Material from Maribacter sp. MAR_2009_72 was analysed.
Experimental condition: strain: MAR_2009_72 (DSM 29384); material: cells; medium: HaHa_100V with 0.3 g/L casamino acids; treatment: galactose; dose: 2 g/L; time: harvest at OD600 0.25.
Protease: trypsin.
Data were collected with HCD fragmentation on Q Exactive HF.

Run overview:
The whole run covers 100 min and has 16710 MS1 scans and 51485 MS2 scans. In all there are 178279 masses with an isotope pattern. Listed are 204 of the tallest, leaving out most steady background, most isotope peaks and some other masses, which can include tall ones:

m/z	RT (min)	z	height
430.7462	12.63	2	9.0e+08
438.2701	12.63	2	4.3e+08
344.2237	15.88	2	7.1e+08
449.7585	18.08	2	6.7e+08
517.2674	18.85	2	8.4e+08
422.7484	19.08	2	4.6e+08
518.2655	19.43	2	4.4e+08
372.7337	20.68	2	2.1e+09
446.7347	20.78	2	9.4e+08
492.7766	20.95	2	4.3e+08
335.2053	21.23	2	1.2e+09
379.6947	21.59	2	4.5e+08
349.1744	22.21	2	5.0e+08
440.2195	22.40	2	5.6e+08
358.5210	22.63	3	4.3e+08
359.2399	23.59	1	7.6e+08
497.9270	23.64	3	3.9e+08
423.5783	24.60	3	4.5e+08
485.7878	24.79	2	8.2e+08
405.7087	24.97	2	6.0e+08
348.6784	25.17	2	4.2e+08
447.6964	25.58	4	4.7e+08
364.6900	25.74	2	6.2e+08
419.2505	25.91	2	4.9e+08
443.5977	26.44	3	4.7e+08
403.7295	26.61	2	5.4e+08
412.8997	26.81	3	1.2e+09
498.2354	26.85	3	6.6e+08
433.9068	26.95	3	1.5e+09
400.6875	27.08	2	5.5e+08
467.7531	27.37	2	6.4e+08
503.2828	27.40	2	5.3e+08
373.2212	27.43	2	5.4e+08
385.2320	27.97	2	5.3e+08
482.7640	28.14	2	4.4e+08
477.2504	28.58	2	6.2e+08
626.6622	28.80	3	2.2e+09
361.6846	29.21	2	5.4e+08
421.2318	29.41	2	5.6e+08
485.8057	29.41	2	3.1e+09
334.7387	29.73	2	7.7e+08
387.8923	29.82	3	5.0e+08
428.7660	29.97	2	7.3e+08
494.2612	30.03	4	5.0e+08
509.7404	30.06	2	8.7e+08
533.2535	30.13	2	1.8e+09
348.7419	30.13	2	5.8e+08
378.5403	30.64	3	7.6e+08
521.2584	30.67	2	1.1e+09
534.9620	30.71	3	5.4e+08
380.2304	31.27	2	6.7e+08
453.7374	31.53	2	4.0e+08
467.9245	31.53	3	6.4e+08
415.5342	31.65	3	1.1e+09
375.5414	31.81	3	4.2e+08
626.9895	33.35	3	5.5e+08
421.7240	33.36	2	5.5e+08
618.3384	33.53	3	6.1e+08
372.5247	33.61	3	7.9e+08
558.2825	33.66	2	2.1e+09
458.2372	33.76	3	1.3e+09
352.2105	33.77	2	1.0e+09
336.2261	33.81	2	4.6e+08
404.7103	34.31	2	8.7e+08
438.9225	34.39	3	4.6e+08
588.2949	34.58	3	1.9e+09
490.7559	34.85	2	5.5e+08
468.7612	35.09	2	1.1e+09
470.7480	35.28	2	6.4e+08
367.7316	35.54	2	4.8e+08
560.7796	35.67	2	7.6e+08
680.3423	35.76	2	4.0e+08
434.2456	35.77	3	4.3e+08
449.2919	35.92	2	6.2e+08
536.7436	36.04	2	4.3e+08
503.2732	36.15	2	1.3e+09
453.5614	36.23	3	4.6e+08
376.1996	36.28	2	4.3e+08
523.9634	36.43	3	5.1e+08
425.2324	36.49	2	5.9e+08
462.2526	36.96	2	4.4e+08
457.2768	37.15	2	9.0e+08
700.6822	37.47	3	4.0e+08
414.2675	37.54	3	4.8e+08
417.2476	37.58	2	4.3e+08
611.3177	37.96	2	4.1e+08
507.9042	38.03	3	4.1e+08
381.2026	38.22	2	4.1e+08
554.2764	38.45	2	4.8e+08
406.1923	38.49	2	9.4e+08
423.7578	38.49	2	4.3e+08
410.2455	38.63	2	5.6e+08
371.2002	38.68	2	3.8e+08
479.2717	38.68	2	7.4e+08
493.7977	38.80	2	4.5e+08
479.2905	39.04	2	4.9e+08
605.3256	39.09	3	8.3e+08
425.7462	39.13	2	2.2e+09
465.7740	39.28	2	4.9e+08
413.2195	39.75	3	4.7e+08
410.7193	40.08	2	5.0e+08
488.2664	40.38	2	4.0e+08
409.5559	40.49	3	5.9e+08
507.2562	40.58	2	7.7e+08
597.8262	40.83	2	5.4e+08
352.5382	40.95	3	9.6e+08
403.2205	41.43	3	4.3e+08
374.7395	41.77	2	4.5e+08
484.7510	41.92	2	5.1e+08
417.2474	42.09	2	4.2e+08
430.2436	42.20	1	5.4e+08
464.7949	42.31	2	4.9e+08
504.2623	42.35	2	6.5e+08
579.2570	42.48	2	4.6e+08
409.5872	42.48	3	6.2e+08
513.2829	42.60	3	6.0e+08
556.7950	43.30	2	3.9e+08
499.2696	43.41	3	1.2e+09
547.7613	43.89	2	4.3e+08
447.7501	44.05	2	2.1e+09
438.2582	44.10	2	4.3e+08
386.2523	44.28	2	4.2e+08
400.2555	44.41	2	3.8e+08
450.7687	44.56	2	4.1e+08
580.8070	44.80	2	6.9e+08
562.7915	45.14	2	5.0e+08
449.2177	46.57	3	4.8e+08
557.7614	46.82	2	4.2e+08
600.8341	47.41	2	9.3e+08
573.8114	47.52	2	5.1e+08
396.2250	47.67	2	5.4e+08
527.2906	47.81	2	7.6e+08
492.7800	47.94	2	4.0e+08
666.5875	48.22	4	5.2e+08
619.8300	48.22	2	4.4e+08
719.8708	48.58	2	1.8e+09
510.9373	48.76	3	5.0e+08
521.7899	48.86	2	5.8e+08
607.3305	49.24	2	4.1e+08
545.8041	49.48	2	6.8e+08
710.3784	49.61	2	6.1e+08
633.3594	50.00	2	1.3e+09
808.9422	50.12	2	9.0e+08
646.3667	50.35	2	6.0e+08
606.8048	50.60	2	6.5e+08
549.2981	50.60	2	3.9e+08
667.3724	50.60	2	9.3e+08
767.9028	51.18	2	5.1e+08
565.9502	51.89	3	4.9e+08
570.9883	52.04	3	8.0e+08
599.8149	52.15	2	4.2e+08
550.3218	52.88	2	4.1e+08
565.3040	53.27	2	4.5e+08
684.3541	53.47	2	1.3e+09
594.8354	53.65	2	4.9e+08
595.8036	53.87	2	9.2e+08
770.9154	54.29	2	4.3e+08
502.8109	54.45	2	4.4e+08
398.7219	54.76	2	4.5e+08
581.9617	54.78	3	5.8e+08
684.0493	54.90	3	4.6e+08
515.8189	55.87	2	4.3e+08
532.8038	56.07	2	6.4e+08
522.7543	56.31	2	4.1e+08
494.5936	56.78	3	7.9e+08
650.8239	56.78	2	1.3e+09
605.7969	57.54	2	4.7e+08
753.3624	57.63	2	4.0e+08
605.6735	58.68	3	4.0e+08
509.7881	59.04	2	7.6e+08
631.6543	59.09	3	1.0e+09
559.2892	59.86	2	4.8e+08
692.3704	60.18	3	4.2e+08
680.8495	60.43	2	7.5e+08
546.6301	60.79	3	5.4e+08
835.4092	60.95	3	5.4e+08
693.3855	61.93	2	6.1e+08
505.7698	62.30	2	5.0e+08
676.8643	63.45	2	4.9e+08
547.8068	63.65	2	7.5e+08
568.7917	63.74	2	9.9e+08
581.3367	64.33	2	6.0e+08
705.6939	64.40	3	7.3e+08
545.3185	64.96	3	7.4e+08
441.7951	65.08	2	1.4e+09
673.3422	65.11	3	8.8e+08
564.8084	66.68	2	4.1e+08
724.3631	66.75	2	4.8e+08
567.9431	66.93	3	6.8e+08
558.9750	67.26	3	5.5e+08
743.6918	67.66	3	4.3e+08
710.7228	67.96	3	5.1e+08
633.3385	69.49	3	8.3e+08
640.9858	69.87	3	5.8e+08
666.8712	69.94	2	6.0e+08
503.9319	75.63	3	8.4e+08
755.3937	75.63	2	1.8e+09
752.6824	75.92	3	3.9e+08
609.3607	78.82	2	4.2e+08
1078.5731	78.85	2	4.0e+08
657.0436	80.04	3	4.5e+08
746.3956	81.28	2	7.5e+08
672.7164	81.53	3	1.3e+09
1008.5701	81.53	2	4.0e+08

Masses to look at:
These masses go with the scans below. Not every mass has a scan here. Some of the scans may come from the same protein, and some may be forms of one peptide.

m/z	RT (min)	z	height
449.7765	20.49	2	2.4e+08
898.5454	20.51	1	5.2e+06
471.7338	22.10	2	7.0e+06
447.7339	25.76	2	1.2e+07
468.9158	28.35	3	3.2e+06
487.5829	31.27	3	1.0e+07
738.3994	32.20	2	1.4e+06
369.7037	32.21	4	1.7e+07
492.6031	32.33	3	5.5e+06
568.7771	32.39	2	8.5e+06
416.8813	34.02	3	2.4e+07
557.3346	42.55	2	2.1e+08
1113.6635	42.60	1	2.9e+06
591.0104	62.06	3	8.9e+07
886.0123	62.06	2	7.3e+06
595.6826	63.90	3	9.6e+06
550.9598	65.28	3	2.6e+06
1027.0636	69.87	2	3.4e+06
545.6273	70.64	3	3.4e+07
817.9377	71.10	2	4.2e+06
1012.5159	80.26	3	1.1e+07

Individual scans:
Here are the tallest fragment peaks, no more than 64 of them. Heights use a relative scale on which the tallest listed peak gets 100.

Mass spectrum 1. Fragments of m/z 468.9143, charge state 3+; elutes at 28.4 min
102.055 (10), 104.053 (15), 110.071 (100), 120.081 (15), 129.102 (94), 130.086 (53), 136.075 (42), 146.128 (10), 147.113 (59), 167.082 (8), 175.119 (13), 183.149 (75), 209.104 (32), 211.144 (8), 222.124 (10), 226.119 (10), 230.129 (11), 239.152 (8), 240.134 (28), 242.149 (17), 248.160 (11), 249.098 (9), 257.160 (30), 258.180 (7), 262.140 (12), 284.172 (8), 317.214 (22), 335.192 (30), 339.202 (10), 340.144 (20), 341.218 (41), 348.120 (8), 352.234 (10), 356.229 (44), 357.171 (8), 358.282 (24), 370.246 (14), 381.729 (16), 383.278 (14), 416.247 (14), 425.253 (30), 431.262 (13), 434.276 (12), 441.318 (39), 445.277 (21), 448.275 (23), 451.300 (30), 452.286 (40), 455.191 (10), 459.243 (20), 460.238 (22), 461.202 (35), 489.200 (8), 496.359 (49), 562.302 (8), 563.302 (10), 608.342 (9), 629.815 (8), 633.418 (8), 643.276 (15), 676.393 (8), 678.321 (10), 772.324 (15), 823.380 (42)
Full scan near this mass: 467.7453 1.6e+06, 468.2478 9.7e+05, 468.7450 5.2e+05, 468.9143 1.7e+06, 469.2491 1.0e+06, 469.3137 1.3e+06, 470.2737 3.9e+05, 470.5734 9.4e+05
Peptide matches: {"RLIIHESMYDK": "50%", "RLILHESMYDK": "50%"}
The sequence fits with Ile and with Leu.
Ions assigned for the first candidate: 147.11 y_1, 262.14 y_2, 643.28 y_5, 772.32 y_6, 455.19 y_7²⁺, 383.28 b_3, 496.36 b_4, 633.42 b_5, 317.21 b_5²⁺, 381.73 b_6²⁺, 425.25 b_7²⁺, 629.82 b_10²⁺, 129.10 y_1-H2O, 130.09 y_1-NH3, 416.25 b_7-H2O²⁺, 563.30 b_9-H2O²⁺, 348.12 internal ESM, 102.06 Imm-E, 104.05 Imm-M, 110.07 Imm-H, 136.08 Imm-Y

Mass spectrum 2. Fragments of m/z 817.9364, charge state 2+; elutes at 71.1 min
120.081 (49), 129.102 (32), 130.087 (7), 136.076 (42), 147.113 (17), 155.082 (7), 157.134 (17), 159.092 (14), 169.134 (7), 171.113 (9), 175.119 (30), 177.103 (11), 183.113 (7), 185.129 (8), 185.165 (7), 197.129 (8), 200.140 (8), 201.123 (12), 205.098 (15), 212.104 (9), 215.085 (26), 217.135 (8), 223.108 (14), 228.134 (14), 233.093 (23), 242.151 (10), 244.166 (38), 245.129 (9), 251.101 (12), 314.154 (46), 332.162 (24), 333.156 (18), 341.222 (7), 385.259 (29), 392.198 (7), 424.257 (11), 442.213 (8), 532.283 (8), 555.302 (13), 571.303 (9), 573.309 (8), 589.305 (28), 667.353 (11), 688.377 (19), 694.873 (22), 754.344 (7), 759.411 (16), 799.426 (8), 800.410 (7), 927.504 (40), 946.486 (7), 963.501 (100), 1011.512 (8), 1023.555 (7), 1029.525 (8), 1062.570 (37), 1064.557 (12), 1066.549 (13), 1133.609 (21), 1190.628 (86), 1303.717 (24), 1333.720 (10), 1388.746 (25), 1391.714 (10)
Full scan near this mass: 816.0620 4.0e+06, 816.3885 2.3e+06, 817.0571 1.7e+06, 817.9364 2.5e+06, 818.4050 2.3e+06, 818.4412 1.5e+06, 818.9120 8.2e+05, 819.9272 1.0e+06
Peptide matches: {"MTVIGAVFGAVGTAGQR": "99%"}
Ions assigned: 175.12 y_1, 532.28 y_5, 589.31 y_6, 688.38 y_7, 759.41 y_8, 963.50 y_10, 1062.57 y_11, 1133.61 y_12, 1190.63 y_13, 1303.72 y_14, 233.09 b_2, 332.16 b_3, 573.31 b_6, 946.49 y_10-NH3, 215.09 b_2-H2O, 314.15 b_3-H2O, 555.30 b_6-H2O, 205.10 a_2, 171.11 internal IG, 183.11 internal TV-H2O, 201.12 internal TV, 228.13 internal GAV, 242.15 internal IGA, 120.08 Imm-F

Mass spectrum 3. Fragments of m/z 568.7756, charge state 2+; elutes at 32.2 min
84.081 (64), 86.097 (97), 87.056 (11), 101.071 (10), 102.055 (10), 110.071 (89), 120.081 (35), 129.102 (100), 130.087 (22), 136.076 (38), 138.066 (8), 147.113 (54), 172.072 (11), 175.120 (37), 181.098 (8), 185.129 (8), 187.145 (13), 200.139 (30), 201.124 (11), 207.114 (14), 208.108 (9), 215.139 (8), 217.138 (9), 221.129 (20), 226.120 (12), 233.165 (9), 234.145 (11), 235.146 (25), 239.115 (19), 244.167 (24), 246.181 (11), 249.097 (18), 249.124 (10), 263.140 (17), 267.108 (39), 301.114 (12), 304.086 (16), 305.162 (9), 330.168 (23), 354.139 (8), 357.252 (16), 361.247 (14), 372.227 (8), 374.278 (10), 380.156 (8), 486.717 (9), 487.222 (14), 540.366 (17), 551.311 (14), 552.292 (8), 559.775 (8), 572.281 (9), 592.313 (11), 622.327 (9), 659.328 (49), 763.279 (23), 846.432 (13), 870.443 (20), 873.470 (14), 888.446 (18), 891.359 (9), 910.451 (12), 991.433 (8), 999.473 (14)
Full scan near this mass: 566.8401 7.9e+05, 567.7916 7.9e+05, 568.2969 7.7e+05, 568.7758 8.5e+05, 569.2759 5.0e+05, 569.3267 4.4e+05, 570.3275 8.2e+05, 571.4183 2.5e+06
Peptide matches: {"HESMYDKVK": "99%"}
Ions assigned: 147.11 y_1, 246.18 y_2, 374.28 y_3, 870.44 y_7, 999.47 y_8, 267.11 b_2, 354.14 b_3, 763.28 b_6, 891.36 b_7, 129.10 y_1-H2O, 130.09 y_1-NH3, 357.25 y_3-NH3, 249.10 b_2-H2O, 486.72 b_8-H2O²⁺, 239.12 a_2, 559.78 precursor-H2O²⁺, 84.08 Imm-K-NH3, 102.06 Imm-E, 110.07 Imm-H, 136.08 Imm-Y

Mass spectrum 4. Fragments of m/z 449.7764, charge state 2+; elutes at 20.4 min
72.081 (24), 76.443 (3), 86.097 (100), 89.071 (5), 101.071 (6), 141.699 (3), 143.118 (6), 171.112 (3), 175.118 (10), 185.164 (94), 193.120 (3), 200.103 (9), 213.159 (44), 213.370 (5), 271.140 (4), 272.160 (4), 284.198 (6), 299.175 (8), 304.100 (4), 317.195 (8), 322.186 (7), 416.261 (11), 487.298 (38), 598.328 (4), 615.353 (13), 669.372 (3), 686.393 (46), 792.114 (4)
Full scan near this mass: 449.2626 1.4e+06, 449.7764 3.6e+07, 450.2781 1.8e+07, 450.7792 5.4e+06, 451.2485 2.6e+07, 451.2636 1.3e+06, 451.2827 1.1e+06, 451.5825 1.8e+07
Peptide matches: {"IVAQAVAAR": "99%"}
Ions assigned: 175.12 y_1, 317.20 y_3, 416.26 y_4, 487.30 y_5, 615.35 y_6, 686.39 y_7, 213.16 b_2, 284.20 b_3, 598.33 y_6-NH3, 669.37 y_7-NH3, 185.16 a_2, 143.12 internal VA-CO, 171.11 internal VA, 200.10 internal AQ, 271.14 internal AQA, 72.08 Imm-V, 86.10 Imm-L/I, 101.07 Imm-Q

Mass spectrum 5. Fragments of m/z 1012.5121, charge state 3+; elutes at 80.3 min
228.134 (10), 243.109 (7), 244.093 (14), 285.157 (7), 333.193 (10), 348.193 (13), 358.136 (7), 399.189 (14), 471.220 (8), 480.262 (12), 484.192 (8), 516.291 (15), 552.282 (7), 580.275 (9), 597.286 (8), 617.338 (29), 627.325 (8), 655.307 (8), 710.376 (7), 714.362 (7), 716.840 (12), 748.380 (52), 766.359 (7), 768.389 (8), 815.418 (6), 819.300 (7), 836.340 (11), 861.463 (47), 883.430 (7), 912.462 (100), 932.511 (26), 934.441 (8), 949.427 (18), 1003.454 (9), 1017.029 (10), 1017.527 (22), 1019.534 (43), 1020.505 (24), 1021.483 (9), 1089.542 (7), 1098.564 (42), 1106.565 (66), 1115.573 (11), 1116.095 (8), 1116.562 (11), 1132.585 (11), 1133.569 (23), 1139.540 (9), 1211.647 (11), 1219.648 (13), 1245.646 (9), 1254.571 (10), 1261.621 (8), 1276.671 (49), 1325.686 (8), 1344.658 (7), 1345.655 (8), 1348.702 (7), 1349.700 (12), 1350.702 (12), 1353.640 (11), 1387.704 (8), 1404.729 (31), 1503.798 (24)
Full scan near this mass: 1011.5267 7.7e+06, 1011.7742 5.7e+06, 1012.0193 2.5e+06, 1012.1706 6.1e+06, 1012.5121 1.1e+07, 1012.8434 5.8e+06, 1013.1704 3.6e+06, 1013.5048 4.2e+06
Peptide matches: {"YSGDVENAIAIQNGVVQGLSSAIMTNNLR via the M+1 peak": "85%", "YSGDVENAIAIQN[+0.9840]GVVQGLSSAIMTNNLR": "15%"}
A deamidated peptide is hard to tell from a heavier isotope of the unmodified one.
Ions assigned for the first candidate: 516.29 y_4, 617.34 y_5, 748.38 y_6, 861.46 y_7, 1019.53 y_9, 1106.57 y_10, 1219.65 y_11, 1276.67 y_12, 1404.73 y_13, 1503.80 y_14, 836.34 b_8, 949.43 b_9, 1089.54 y_10-NH3, 1387.70 y_13-NH3, 228.13 internal VQ, 243.11 internal QN, 244.09 internal EN, 285.16 internal VQG

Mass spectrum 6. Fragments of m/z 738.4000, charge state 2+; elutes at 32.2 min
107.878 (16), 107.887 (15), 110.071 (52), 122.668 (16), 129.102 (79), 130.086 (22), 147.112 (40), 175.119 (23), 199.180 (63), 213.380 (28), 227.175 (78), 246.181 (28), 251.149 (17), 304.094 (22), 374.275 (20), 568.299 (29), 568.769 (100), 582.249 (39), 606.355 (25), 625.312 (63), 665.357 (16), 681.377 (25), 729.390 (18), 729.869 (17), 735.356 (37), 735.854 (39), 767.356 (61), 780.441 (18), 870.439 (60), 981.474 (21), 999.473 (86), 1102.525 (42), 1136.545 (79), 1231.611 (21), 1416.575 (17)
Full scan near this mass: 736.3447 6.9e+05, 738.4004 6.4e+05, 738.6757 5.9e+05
Peptide matches: {"LIIHESMYDKVK": "50%", "LILHESMYDKVK": "50%"}
The sequence fits with Ile and with Leu.
Ions assigned for the first candidate: 147.11 y_1, 246.18 y_2, 374.28 y_3, 870.44 y_7, 999.47 y_8, 1136.55 y_9, 568.77 y_9²⁺, 625.31 y_10²⁺, 227.18 b_2, 606.36 b_5, 1102.53 b_9, 665.36 b_11²⁺, 129.10 y_1-H2O, 130.09 y_1-NH3, 981.47 y_8-H2O, 1231.61 y_10-H2O, 199.18 a_2, 729.39 precursor-H2O²⁺, 251.15 internal IH, 110.07 Imm-H

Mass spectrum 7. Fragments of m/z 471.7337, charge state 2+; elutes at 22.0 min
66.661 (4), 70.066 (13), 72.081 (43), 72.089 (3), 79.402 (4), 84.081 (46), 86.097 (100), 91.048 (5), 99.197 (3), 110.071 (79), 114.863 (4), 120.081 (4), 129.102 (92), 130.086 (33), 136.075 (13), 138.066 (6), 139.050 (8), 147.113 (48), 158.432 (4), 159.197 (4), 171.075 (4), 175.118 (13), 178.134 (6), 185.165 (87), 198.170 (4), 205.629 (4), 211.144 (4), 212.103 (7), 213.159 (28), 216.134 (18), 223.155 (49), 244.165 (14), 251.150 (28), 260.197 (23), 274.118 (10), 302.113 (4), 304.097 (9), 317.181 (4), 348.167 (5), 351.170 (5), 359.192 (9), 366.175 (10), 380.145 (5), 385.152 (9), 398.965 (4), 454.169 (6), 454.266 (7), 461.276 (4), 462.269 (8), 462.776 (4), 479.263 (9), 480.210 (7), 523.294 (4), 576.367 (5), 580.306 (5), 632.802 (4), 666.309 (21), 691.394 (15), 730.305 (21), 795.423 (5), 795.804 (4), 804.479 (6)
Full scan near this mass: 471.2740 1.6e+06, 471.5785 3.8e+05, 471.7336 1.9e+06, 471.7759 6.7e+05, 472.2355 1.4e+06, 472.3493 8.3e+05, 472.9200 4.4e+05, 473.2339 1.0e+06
Peptide matches: {"LVSYEM[+15.9949]GK": "90%"}
Ions assigned: 147.11 y_1, 351.17 y_3, 480.21 y_4, 730.31 y_6, 213.16 b_2, 129.10 y_1-H2O, 130.09 y_1-NH3, 666.31 y_6-CH4SO, 185.17 a_2, 380.15 internal SYE, 72.08 Imm-V, 84.08 Imm-K-NH3, 86.10 Imm-L/I, 136.08 Imm-Y

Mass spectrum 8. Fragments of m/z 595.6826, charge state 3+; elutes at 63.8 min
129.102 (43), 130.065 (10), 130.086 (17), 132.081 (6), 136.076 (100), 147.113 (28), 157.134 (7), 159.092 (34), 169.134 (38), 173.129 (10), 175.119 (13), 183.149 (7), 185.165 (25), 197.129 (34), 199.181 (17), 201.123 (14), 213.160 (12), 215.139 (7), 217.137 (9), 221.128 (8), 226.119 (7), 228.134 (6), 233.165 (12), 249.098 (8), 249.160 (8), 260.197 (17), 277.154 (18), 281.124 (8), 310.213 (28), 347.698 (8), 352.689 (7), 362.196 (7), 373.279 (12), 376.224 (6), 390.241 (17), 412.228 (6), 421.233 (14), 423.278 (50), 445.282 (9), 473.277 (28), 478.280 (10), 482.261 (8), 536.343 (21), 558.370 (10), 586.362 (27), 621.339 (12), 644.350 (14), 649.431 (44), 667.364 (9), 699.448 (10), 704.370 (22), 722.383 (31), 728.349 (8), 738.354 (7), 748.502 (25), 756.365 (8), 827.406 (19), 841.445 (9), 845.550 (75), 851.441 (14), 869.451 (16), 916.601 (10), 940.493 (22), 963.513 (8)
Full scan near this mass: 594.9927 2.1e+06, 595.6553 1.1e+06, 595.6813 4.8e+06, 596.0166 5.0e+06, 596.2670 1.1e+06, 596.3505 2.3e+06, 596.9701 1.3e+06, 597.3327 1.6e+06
Peptide matches: {"IVQHE[+14.0157]TFAPVLYLIK": "60%", "IVQHE[+14.0157]TFAPVLYLLK": "25%"}
The sequence fits with Ile and with Leu.
Ions assigned for the first candidate: 147.11 y_1, 260.20 y_2, 373.28 y_3, 536.34 y_4, 649.43 y_5, 748.50 y_6, 845.55 y_7, 423.28 y_7²⁺, 916.60 y_8, 213.16 b_2, 478.28 b_4, 621.34 b_5, 722.38 b_6, 869.45 b_7, 940.49 b_8, 129.10 y_1-H2O, 130.09 y_1-NH3, 704.37 b_6-H2O, 352.69 b_6-H2O²⁺, 851.44 b_7-H2O, 185.17 a_2, 169.13 internal PV-CO, 197.13 internal PV, 228.13 internal VQ, 249.16 internal LY-CO, 277.15 internal LY, 281.12 internal HE[+14.0157], 310.21 internal PVL, 376.22 internal VLY, 390.24 internal LYL, 473.28 internal PVLY, 586.36 internal PVLYL, 699.45 internal PVLYLI, 136.08 Imm-Y

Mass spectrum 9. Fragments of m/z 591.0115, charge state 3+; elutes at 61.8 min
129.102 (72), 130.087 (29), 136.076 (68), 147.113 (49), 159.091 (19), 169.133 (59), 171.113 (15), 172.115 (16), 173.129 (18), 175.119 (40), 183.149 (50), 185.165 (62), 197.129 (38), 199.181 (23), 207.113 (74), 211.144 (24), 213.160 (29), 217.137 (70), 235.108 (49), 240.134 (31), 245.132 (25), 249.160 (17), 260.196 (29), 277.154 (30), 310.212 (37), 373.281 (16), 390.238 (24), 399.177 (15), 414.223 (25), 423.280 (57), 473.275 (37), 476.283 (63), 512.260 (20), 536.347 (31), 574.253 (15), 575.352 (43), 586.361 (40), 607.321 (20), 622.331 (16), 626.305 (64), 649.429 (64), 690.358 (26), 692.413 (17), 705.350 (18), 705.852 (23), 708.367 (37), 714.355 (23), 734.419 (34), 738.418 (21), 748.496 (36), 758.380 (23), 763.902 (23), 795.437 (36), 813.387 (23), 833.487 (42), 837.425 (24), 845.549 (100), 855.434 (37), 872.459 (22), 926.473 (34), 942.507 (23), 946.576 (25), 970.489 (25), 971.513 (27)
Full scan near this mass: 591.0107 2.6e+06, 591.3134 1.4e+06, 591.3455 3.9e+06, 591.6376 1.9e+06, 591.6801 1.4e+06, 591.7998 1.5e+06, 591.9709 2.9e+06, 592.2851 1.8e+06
Peptide matches: {"IVQHETFAPVLYLIK": "50%", "IVQHETFAPVLYLLK": "50%"}
The sequence fits with Ile and with Leu.
Ions assigned for the first candidate: 147.11 y_1, 260.20 y_2, 373.28 y_3, 536.35 y_4, 649.43 y_5, 748.50 y_6, 845.55 y_7, 423.28 y_7²⁺, 213.16 b_2, 607.32 b_5, 708.37 b_6, 855.43 b_7, 926.47 b_8, 129.10 y_1-H2O, 130.09 y_1-NH3, 690.36 b_6-H2O, 837.43 b_7-H2O, 185.17 a_2, 310.21 internal PVL, 390.24 internal LYL, 473.28 internal PVLY, 586.36 internal PVLYL, 136.08 Imm-Y

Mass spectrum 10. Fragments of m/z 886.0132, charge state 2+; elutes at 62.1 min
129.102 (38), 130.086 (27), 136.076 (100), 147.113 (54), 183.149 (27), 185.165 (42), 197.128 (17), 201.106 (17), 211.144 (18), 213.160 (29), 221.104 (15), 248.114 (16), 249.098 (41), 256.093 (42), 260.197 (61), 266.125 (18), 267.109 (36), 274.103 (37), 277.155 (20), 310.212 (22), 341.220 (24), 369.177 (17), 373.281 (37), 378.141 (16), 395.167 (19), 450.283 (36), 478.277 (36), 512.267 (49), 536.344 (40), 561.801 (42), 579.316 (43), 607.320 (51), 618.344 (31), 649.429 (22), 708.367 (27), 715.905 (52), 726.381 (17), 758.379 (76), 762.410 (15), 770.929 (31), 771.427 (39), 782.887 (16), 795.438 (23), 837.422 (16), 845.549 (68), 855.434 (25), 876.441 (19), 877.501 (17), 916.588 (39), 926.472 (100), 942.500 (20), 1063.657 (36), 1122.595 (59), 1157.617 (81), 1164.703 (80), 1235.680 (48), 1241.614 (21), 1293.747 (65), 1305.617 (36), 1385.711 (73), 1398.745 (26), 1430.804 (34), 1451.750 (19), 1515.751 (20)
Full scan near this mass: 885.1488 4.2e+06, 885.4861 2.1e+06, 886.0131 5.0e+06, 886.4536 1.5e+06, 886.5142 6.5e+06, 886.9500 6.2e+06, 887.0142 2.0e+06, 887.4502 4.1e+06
Peptide matches: {"IVQHETFAPVLYLIK": "50%", "IVQHETFAPVLYLLK": "50%"}
The sequence fits with Ile and with Leu.
Ions assigned for the first candidate: 147.11 y_1, 260.20 y_2, 373.28 y_3, 536.34 y_4, 649.43 y_5, 845.55 y_7, 916.59 y_8, 1063.66 y_9, 1164.70 y_10, 1293.75 y_11, 1430.80 y_12, 715.91 y_12²⁺, 213.16 b_2, 341.22 b_3, 478.28 b_4, 607.32 b_5, 708.37 b_6, 855.43 b_7, 926.47 b_8, 512.27 b_9²⁺, 1122.60 b_10, 561.80 b_10²⁺, 1235.68 b_11, 618.34 b_11²⁺, 1398.75 b_12, 129.10 y_1-H2O, 130.09 y_1-NH3, 450.28 y_8-NH3²⁺, 770.93 y_13-H2O²⁺, 771.43 y_13-NH3²⁺, 837.42 b_7-H2O, 185.17 a_2, 877.50 precursor-NH3²⁺, 197.13 internal PV, 249.10 internal HE-H2O, 266.13 internal QH, 267.11 internal HE, 277.16 internal LY, 310.21 internal PVL, 395.17 internal QHE, 136.08 Imm-Y

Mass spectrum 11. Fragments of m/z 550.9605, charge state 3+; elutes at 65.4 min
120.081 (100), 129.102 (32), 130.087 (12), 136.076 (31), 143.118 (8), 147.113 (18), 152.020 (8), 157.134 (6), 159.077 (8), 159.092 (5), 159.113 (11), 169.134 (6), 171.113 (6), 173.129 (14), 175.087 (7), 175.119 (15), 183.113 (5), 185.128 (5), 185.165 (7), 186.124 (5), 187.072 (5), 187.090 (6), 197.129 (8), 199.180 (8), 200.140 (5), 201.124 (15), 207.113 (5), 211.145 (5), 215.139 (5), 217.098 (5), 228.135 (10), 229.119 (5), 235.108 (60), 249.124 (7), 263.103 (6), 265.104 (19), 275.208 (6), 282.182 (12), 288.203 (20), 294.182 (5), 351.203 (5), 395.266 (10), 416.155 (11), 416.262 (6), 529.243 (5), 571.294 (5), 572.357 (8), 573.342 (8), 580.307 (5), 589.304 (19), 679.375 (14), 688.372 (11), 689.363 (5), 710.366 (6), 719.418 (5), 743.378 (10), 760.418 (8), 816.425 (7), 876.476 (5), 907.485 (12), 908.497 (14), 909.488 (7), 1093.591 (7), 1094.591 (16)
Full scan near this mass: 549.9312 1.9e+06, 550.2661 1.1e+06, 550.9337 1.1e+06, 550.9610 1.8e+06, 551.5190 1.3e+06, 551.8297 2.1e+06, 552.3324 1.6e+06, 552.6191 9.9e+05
Peptide matches: {"M[+15.9949]TVIGAVFGAVGTAGQR": "90%"}
Ions assigned: 175.12 y_1, 816.43 y_9, 589.30 b_6, 688.37 b_7, 571.29 b_6-H2O, 228.14 internal GAV, 120.08 Imm-F

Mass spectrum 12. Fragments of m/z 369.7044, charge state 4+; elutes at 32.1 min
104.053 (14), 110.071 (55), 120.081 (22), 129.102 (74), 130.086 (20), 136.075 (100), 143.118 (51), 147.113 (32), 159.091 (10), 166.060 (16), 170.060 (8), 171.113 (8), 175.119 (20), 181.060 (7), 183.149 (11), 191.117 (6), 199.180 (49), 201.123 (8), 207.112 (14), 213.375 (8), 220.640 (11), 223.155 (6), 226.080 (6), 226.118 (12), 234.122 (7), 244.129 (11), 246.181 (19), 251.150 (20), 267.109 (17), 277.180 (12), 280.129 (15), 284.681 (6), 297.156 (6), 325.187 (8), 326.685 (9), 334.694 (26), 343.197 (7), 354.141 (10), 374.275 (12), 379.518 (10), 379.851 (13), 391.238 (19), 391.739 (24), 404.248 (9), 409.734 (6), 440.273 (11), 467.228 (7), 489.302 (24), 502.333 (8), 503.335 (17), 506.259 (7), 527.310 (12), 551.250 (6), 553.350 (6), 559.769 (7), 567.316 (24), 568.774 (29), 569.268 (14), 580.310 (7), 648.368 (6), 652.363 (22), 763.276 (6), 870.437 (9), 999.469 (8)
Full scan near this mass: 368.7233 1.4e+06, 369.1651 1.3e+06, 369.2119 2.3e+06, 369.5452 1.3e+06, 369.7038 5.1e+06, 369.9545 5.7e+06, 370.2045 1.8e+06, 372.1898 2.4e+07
Peptide matches: {"LIIHESMYDKVK": "50%", "LILHESMYDKVK": "50%"}
The sequence fits with Ile and with Leu.
Ions assigned for the first candidate: 147.11 y_1, 246.18 y_2, 374.28 y_3, 489.30 y_4, 652.36 y_5, 326.69 y_5²⁺, 870.44 y_7, 568.77 y_9²⁺, 379.52 y_9³⁺, 129.10 y_1-H2O, 130.09 y_1-NH3, 559.77 y_9-H2O²⁺, 199.18 a_2, 343.20 internal DKV, 354.14 internal HES, 506.26 internal YDKV, 104.05 Imm-M, 110.07 Imm-H, 136.08 Imm-Y, 379.85 y_9³⁺ iso1

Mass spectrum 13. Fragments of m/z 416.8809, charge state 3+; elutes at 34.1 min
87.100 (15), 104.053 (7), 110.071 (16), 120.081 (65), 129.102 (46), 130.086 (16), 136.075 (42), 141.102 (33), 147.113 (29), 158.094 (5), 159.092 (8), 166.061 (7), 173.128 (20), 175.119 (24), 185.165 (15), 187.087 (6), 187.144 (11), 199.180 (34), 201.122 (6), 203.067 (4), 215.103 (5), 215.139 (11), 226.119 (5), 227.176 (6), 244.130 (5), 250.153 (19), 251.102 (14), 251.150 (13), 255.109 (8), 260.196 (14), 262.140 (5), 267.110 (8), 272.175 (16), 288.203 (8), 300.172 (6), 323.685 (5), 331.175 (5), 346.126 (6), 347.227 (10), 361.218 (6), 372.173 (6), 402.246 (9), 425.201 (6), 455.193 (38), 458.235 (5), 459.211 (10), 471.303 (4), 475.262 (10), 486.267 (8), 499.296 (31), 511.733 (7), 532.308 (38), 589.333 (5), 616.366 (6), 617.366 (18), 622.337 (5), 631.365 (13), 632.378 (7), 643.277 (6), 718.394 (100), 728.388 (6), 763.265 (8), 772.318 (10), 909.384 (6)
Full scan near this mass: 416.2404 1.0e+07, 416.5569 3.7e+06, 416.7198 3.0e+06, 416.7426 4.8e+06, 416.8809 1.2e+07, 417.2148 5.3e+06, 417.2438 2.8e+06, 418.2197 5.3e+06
Peptide matches: {"LIIHESMYDK": "50%", "LILHESMYDK": "50%"}
The sequence fits with Ile and with Leu.
Ions assigned for the first candidate: 147.11 y_1, 262.14 y_2, 425.20 y_3, 643.28 y_5, 772.32 y_6, 909.38 y_7, 455.19 y_7²⁺, 511.73 y_8²⁺, 227.18 b_2, 129.10 y_1-H2O, 130.09 y_1-NH3, 244.13 y_2-H2O, 199.18 a_2, 104.05 Imm-M, 110.07 Imm-H, 136.08 Imm-Y

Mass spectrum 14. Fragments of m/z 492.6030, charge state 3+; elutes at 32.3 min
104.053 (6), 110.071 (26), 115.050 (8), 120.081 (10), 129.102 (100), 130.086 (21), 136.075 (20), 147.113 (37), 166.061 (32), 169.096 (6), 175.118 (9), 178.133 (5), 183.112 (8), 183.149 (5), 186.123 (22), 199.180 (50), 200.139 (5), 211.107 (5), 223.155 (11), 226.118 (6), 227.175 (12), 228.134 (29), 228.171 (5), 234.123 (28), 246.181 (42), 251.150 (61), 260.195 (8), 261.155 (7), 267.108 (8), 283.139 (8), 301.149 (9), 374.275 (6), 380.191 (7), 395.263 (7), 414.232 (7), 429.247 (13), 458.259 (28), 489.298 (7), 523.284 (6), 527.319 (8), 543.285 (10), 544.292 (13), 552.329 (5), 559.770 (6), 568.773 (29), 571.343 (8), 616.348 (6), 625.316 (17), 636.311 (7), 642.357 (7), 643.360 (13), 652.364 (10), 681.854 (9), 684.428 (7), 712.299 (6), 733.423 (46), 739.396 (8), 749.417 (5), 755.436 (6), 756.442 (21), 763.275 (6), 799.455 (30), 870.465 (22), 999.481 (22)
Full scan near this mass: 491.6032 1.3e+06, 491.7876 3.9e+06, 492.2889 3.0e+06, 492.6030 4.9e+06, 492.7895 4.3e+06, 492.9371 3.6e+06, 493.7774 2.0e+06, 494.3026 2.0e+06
Peptide matches: {"LIIHESMYDKVK": "50%", "LILHESMYDKVK": "50%"}
The sequence fits with Ile and with Leu.
Ions assigned for the first candidate: 147.11 y_1, 246.18 y_2, 374.28 y_3, 489.30 y_4, 652.36 y_5, 999.48 y_8, 568.77 y_9²⁺, 625.32 y_10²⁺, 681.85 y_11²⁺, 227.18 b_2, 129.10 y_1-H2O, 130.09 y_1-NH3, 228.17 y_2-H2O, 559.77 y_9-H2O²⁺, 199.18 a_2, 380.19 internal IHE, 104.05 Imm-M, 110.07 Imm-H, 136.08 Imm-Y
Likely interfering peptide: INLVNPANK (2+, m/z 491.79): 228.13 b_2, 261.16 y_2, 429.25 y_4, 543.29 y_5, 642.36 y_6, 755.44 y_7

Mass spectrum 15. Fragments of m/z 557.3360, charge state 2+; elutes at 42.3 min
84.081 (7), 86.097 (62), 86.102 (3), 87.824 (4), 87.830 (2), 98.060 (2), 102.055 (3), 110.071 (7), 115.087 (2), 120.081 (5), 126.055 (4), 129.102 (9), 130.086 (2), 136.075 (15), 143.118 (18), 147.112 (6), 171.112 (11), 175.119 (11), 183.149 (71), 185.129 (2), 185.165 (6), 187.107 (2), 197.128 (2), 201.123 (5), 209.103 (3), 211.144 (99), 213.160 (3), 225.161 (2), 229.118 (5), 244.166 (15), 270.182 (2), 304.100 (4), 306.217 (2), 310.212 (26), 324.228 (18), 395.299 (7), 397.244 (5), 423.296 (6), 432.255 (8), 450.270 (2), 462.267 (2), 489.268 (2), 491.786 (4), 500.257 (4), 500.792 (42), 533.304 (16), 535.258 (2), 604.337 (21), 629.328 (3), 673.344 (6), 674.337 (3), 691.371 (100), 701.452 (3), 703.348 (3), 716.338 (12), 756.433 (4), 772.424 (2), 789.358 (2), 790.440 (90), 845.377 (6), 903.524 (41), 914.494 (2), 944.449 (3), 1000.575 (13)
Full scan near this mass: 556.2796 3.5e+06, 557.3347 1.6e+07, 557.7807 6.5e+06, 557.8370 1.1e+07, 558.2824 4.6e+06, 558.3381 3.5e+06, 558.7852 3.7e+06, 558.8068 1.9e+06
Peptide matches: {"IPLVSATGSIR": "99%"}
Ions assigned: 175.12 y_1, 432.26 y_4, 533.30 y_5, 604.34 y_6, 691.37 y_7, 790.44 y_8, 903.52 y_9, 1000.58 y_10, 500.79 y_10²⁺, 211.14 b_2, 324.23 b_3, 423.30 b_4, 772.42 y_8-H2O, 491.79 y_10-H2O²⁺, 306.22 b_3-H2O, 183.15 a_2, 395.30 a_4, 185.17 internal LV-CO, 187.11 internal VS, 201.12 internal SI, 213.16 internal LV, 310.21 internal PLV, 397.24 internal PLVS, 86.10 Imm-L/I
Likely interfering peptide: GIVEGWNDPK (2+, m/z 557.78): 147.11 y_1, 171.11 b_2, 244.17 y_2, 270.18 b_3, 716.34 y_6, 845.38 y_7, 944.45 y_8

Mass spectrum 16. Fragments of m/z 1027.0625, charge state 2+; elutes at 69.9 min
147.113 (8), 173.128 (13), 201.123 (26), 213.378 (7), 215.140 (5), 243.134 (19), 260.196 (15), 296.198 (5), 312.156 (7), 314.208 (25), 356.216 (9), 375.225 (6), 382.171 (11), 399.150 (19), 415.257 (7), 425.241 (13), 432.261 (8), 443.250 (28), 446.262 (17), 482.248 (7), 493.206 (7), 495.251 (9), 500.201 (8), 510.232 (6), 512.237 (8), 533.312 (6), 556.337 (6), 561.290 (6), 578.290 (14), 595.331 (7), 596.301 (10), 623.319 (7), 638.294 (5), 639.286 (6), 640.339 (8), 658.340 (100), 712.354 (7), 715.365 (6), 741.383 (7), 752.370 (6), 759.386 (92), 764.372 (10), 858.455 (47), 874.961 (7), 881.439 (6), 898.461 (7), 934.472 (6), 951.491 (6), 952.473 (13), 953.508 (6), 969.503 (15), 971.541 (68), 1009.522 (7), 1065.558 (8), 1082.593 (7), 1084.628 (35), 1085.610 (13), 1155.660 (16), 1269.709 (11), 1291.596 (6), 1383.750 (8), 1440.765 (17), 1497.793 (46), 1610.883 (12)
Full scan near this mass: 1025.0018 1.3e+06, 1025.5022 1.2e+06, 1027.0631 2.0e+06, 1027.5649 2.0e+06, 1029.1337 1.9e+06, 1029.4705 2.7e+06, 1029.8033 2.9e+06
Peptide matches: {"SLLELGGNNAIIVTPDADLK": "50%", "SLLELGGNNAIIVTPDADIK": "50%"}
The sequence fits with Ile and with Leu.
Ions assigned for the first candidate: 147.11 y_1, 260.20 y_2, 375.23 y_3, 446.26 y_4, 561.29 y_5, 658.34 y_6, 759.39 y_7, 858.46 y_8, 971.54 y_9, 1084.63 y_10, 1155.66 y_11, 1269.71 y_12, 1383.75 y_13, 1440.77 y_14, 1497.79 y_15, 1610.88 y_16, 201.12 b_2, 314.21 b_3, 443.25 b_4, 556.34 b_5, 898.46 b_9, 969.50 b_10, 1082.59 b_11, 640.34 y_6-H2O, 741.38 y_7-H2O, 296.20 b_3-H2O, 425.24 b_4-H2O, 881.44 b_9-NH3, 951.49 b_10-H2O, 952.47 b_10-NH3, 1065.56 b_11-NH3, 173.13 a_2, 415.26 a_4, 215.14 internal LE-CO, 243.13 internal LE, 356.22 internal LLE, 399.15 internal PDAD, 512.24 internal PDADL

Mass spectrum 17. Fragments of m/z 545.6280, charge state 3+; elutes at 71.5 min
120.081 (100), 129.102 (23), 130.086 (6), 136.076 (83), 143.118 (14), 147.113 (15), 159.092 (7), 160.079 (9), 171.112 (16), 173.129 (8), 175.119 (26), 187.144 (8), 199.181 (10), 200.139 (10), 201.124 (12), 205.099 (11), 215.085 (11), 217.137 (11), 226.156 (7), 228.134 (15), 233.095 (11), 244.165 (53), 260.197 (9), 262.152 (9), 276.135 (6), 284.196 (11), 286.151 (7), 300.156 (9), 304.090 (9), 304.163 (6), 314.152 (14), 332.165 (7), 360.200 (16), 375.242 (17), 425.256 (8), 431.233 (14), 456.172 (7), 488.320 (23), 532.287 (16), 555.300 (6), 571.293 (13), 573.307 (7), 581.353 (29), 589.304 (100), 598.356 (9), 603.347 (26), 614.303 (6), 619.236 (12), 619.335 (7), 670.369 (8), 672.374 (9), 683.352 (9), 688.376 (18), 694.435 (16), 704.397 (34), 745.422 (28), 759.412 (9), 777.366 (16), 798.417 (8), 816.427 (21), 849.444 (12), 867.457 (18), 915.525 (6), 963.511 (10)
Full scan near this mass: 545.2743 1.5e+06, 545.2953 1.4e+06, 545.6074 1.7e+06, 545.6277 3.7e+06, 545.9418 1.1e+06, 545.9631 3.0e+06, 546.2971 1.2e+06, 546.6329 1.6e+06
Same neutral mass as scan 2, in a different charge state and at about the same time. Recurring here: scan 2's b_3, b_6, y_1, y_5, y_6, y_7, y_8 and y_10.
Peptide matches: {"MTVIGAVFGAVGTAGQR": "99%"}
Ions assigned: 175.12 y_1, 360.20 y_3, 431.23 y_4, 532.29 y_5, 589.30 y_6, 688.38 y_7, 759.41 y_8, 816.43 y_9, 963.51 y_10, 233.10 b_2, 332.17 b_3, 573.31 b_6, 672.37 b_7, 286.15 y_2-NH3, 571.29 y_6-H2O, 670.37 y_7-H2O, 798.42 y_9-H2O, 215.09 b_2-H2O, 314.15 b_3-H2O, 555.30 b_6-H2O, 205.10 a_2, 304.16 a_3, 143.12 internal IG-CO, 171.11 internal IG, 173.13 internal TV-CO, 201.12 internal TV, 228.13 internal GAV, 276.14 internal FGA, 120.08 Imm-F

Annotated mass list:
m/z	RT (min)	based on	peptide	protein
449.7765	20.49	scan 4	IVAQAVAAR	aldehyde dehydrogenase (NAD(+)) (A0A1H4KIS6)
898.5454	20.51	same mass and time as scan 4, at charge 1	IVAQAVAAR	aldehyde dehydrogenase (NAD(+)) (A0A1H4KIS6)
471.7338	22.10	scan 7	LVSYEM[+15.9949]GK	aldehyde dehydrogenase (NAD(+)) (A0A1H4KIS6)
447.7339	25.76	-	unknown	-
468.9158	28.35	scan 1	RLIIHESMYDK (I or L uncertain)	aldehyde dehydrogenase (NAD(+)) (A0A1H4KIS6)
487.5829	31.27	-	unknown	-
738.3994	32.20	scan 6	LIIHESMYDKVK (I or L uncertain)	aldehyde dehydrogenase (NAD(+)) (A0A1H4KIS6)
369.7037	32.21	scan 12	LIIHESMYDKVK (I or L uncertain)	aldehyde dehydrogenase (NAD(+)) (A0A1H4KIS6)
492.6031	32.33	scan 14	LIIHESMYDKVK (I or L uncertain)	aldehyde dehydrogenase (NAD(+)) (A0A1H4KIS6)
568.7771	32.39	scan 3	HESMYDKVK	aldehyde dehydrogenase (NAD(+)) (A0A1H4KIS6)
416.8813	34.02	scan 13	LIIHESMYDK (I or L uncertain)	aldehyde dehydrogenase (NAD(+)) (A0A1H4KIS6)
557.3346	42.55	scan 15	IPLVSATGSIR	aldehyde dehydrogenase (NAD(+)) (A0A1H4KIS6)
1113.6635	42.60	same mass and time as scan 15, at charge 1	IPLVSATGSIR	aldehyde dehydrogenase (NAD(+)) (A0A1H4KIS6)
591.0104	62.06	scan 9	IVQHETFAPVLYLIK (I or L uncertain)	aldehyde dehydrogenase (NAD(+)) (A0A1H4KIS6)
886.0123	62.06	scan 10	IVQHETFAPVLYLIK (I or L uncertain)	aldehyde dehydrogenase (NAD(+)) (A0A1H4KIS6)
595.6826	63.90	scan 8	IVQHE[+14.0157]TFAPVLYLIK (I or L uncertain)	aldehyde dehydrogenase (NAD(+)) (A0A1H4KIS6)
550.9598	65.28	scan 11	M[+15.9949]TVIGAVFGAVGTAGQR	aldehyde dehydrogenase (NAD(+)) (A0A1H4KIS6)
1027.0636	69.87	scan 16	SLLELGGNNAIIVTPDADLK (I or L uncertain)	aldehyde dehydrogenase (NAD(+)) (A0A1H4KIS6)
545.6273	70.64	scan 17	MTVIGAVFGAVGTAGQR	aldehyde dehydrogenase (NAD(+)) (A0A1H4KIS6)
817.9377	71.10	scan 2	MTVIGAVFGAVGTAGQR	aldehyde dehydrogenase (NAD(+)) (A0A1H4KIS6)
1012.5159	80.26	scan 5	YSGDVENAIAIQNGVVQGLSSAIMTNNLR via the M+1 peak	aldehyde dehydrogenase (NAD(+)) (A0A1H4KIS6)

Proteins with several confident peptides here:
- Scans 1, 2, 3, 4, 5, 6, 7, 8, 9, 10, 11, 12, 13, 14, 15, 16 and 17: 11 peptides of aldehyde dehydrogenase (NAD(+)) (SAMN05192540_0941, A0A1H4KIS6, Maribacter dokdonensis). These scans cover residues 104-111, 240-250, 254-262, 266-302, 308-320 and 399-442 of its 517 residues.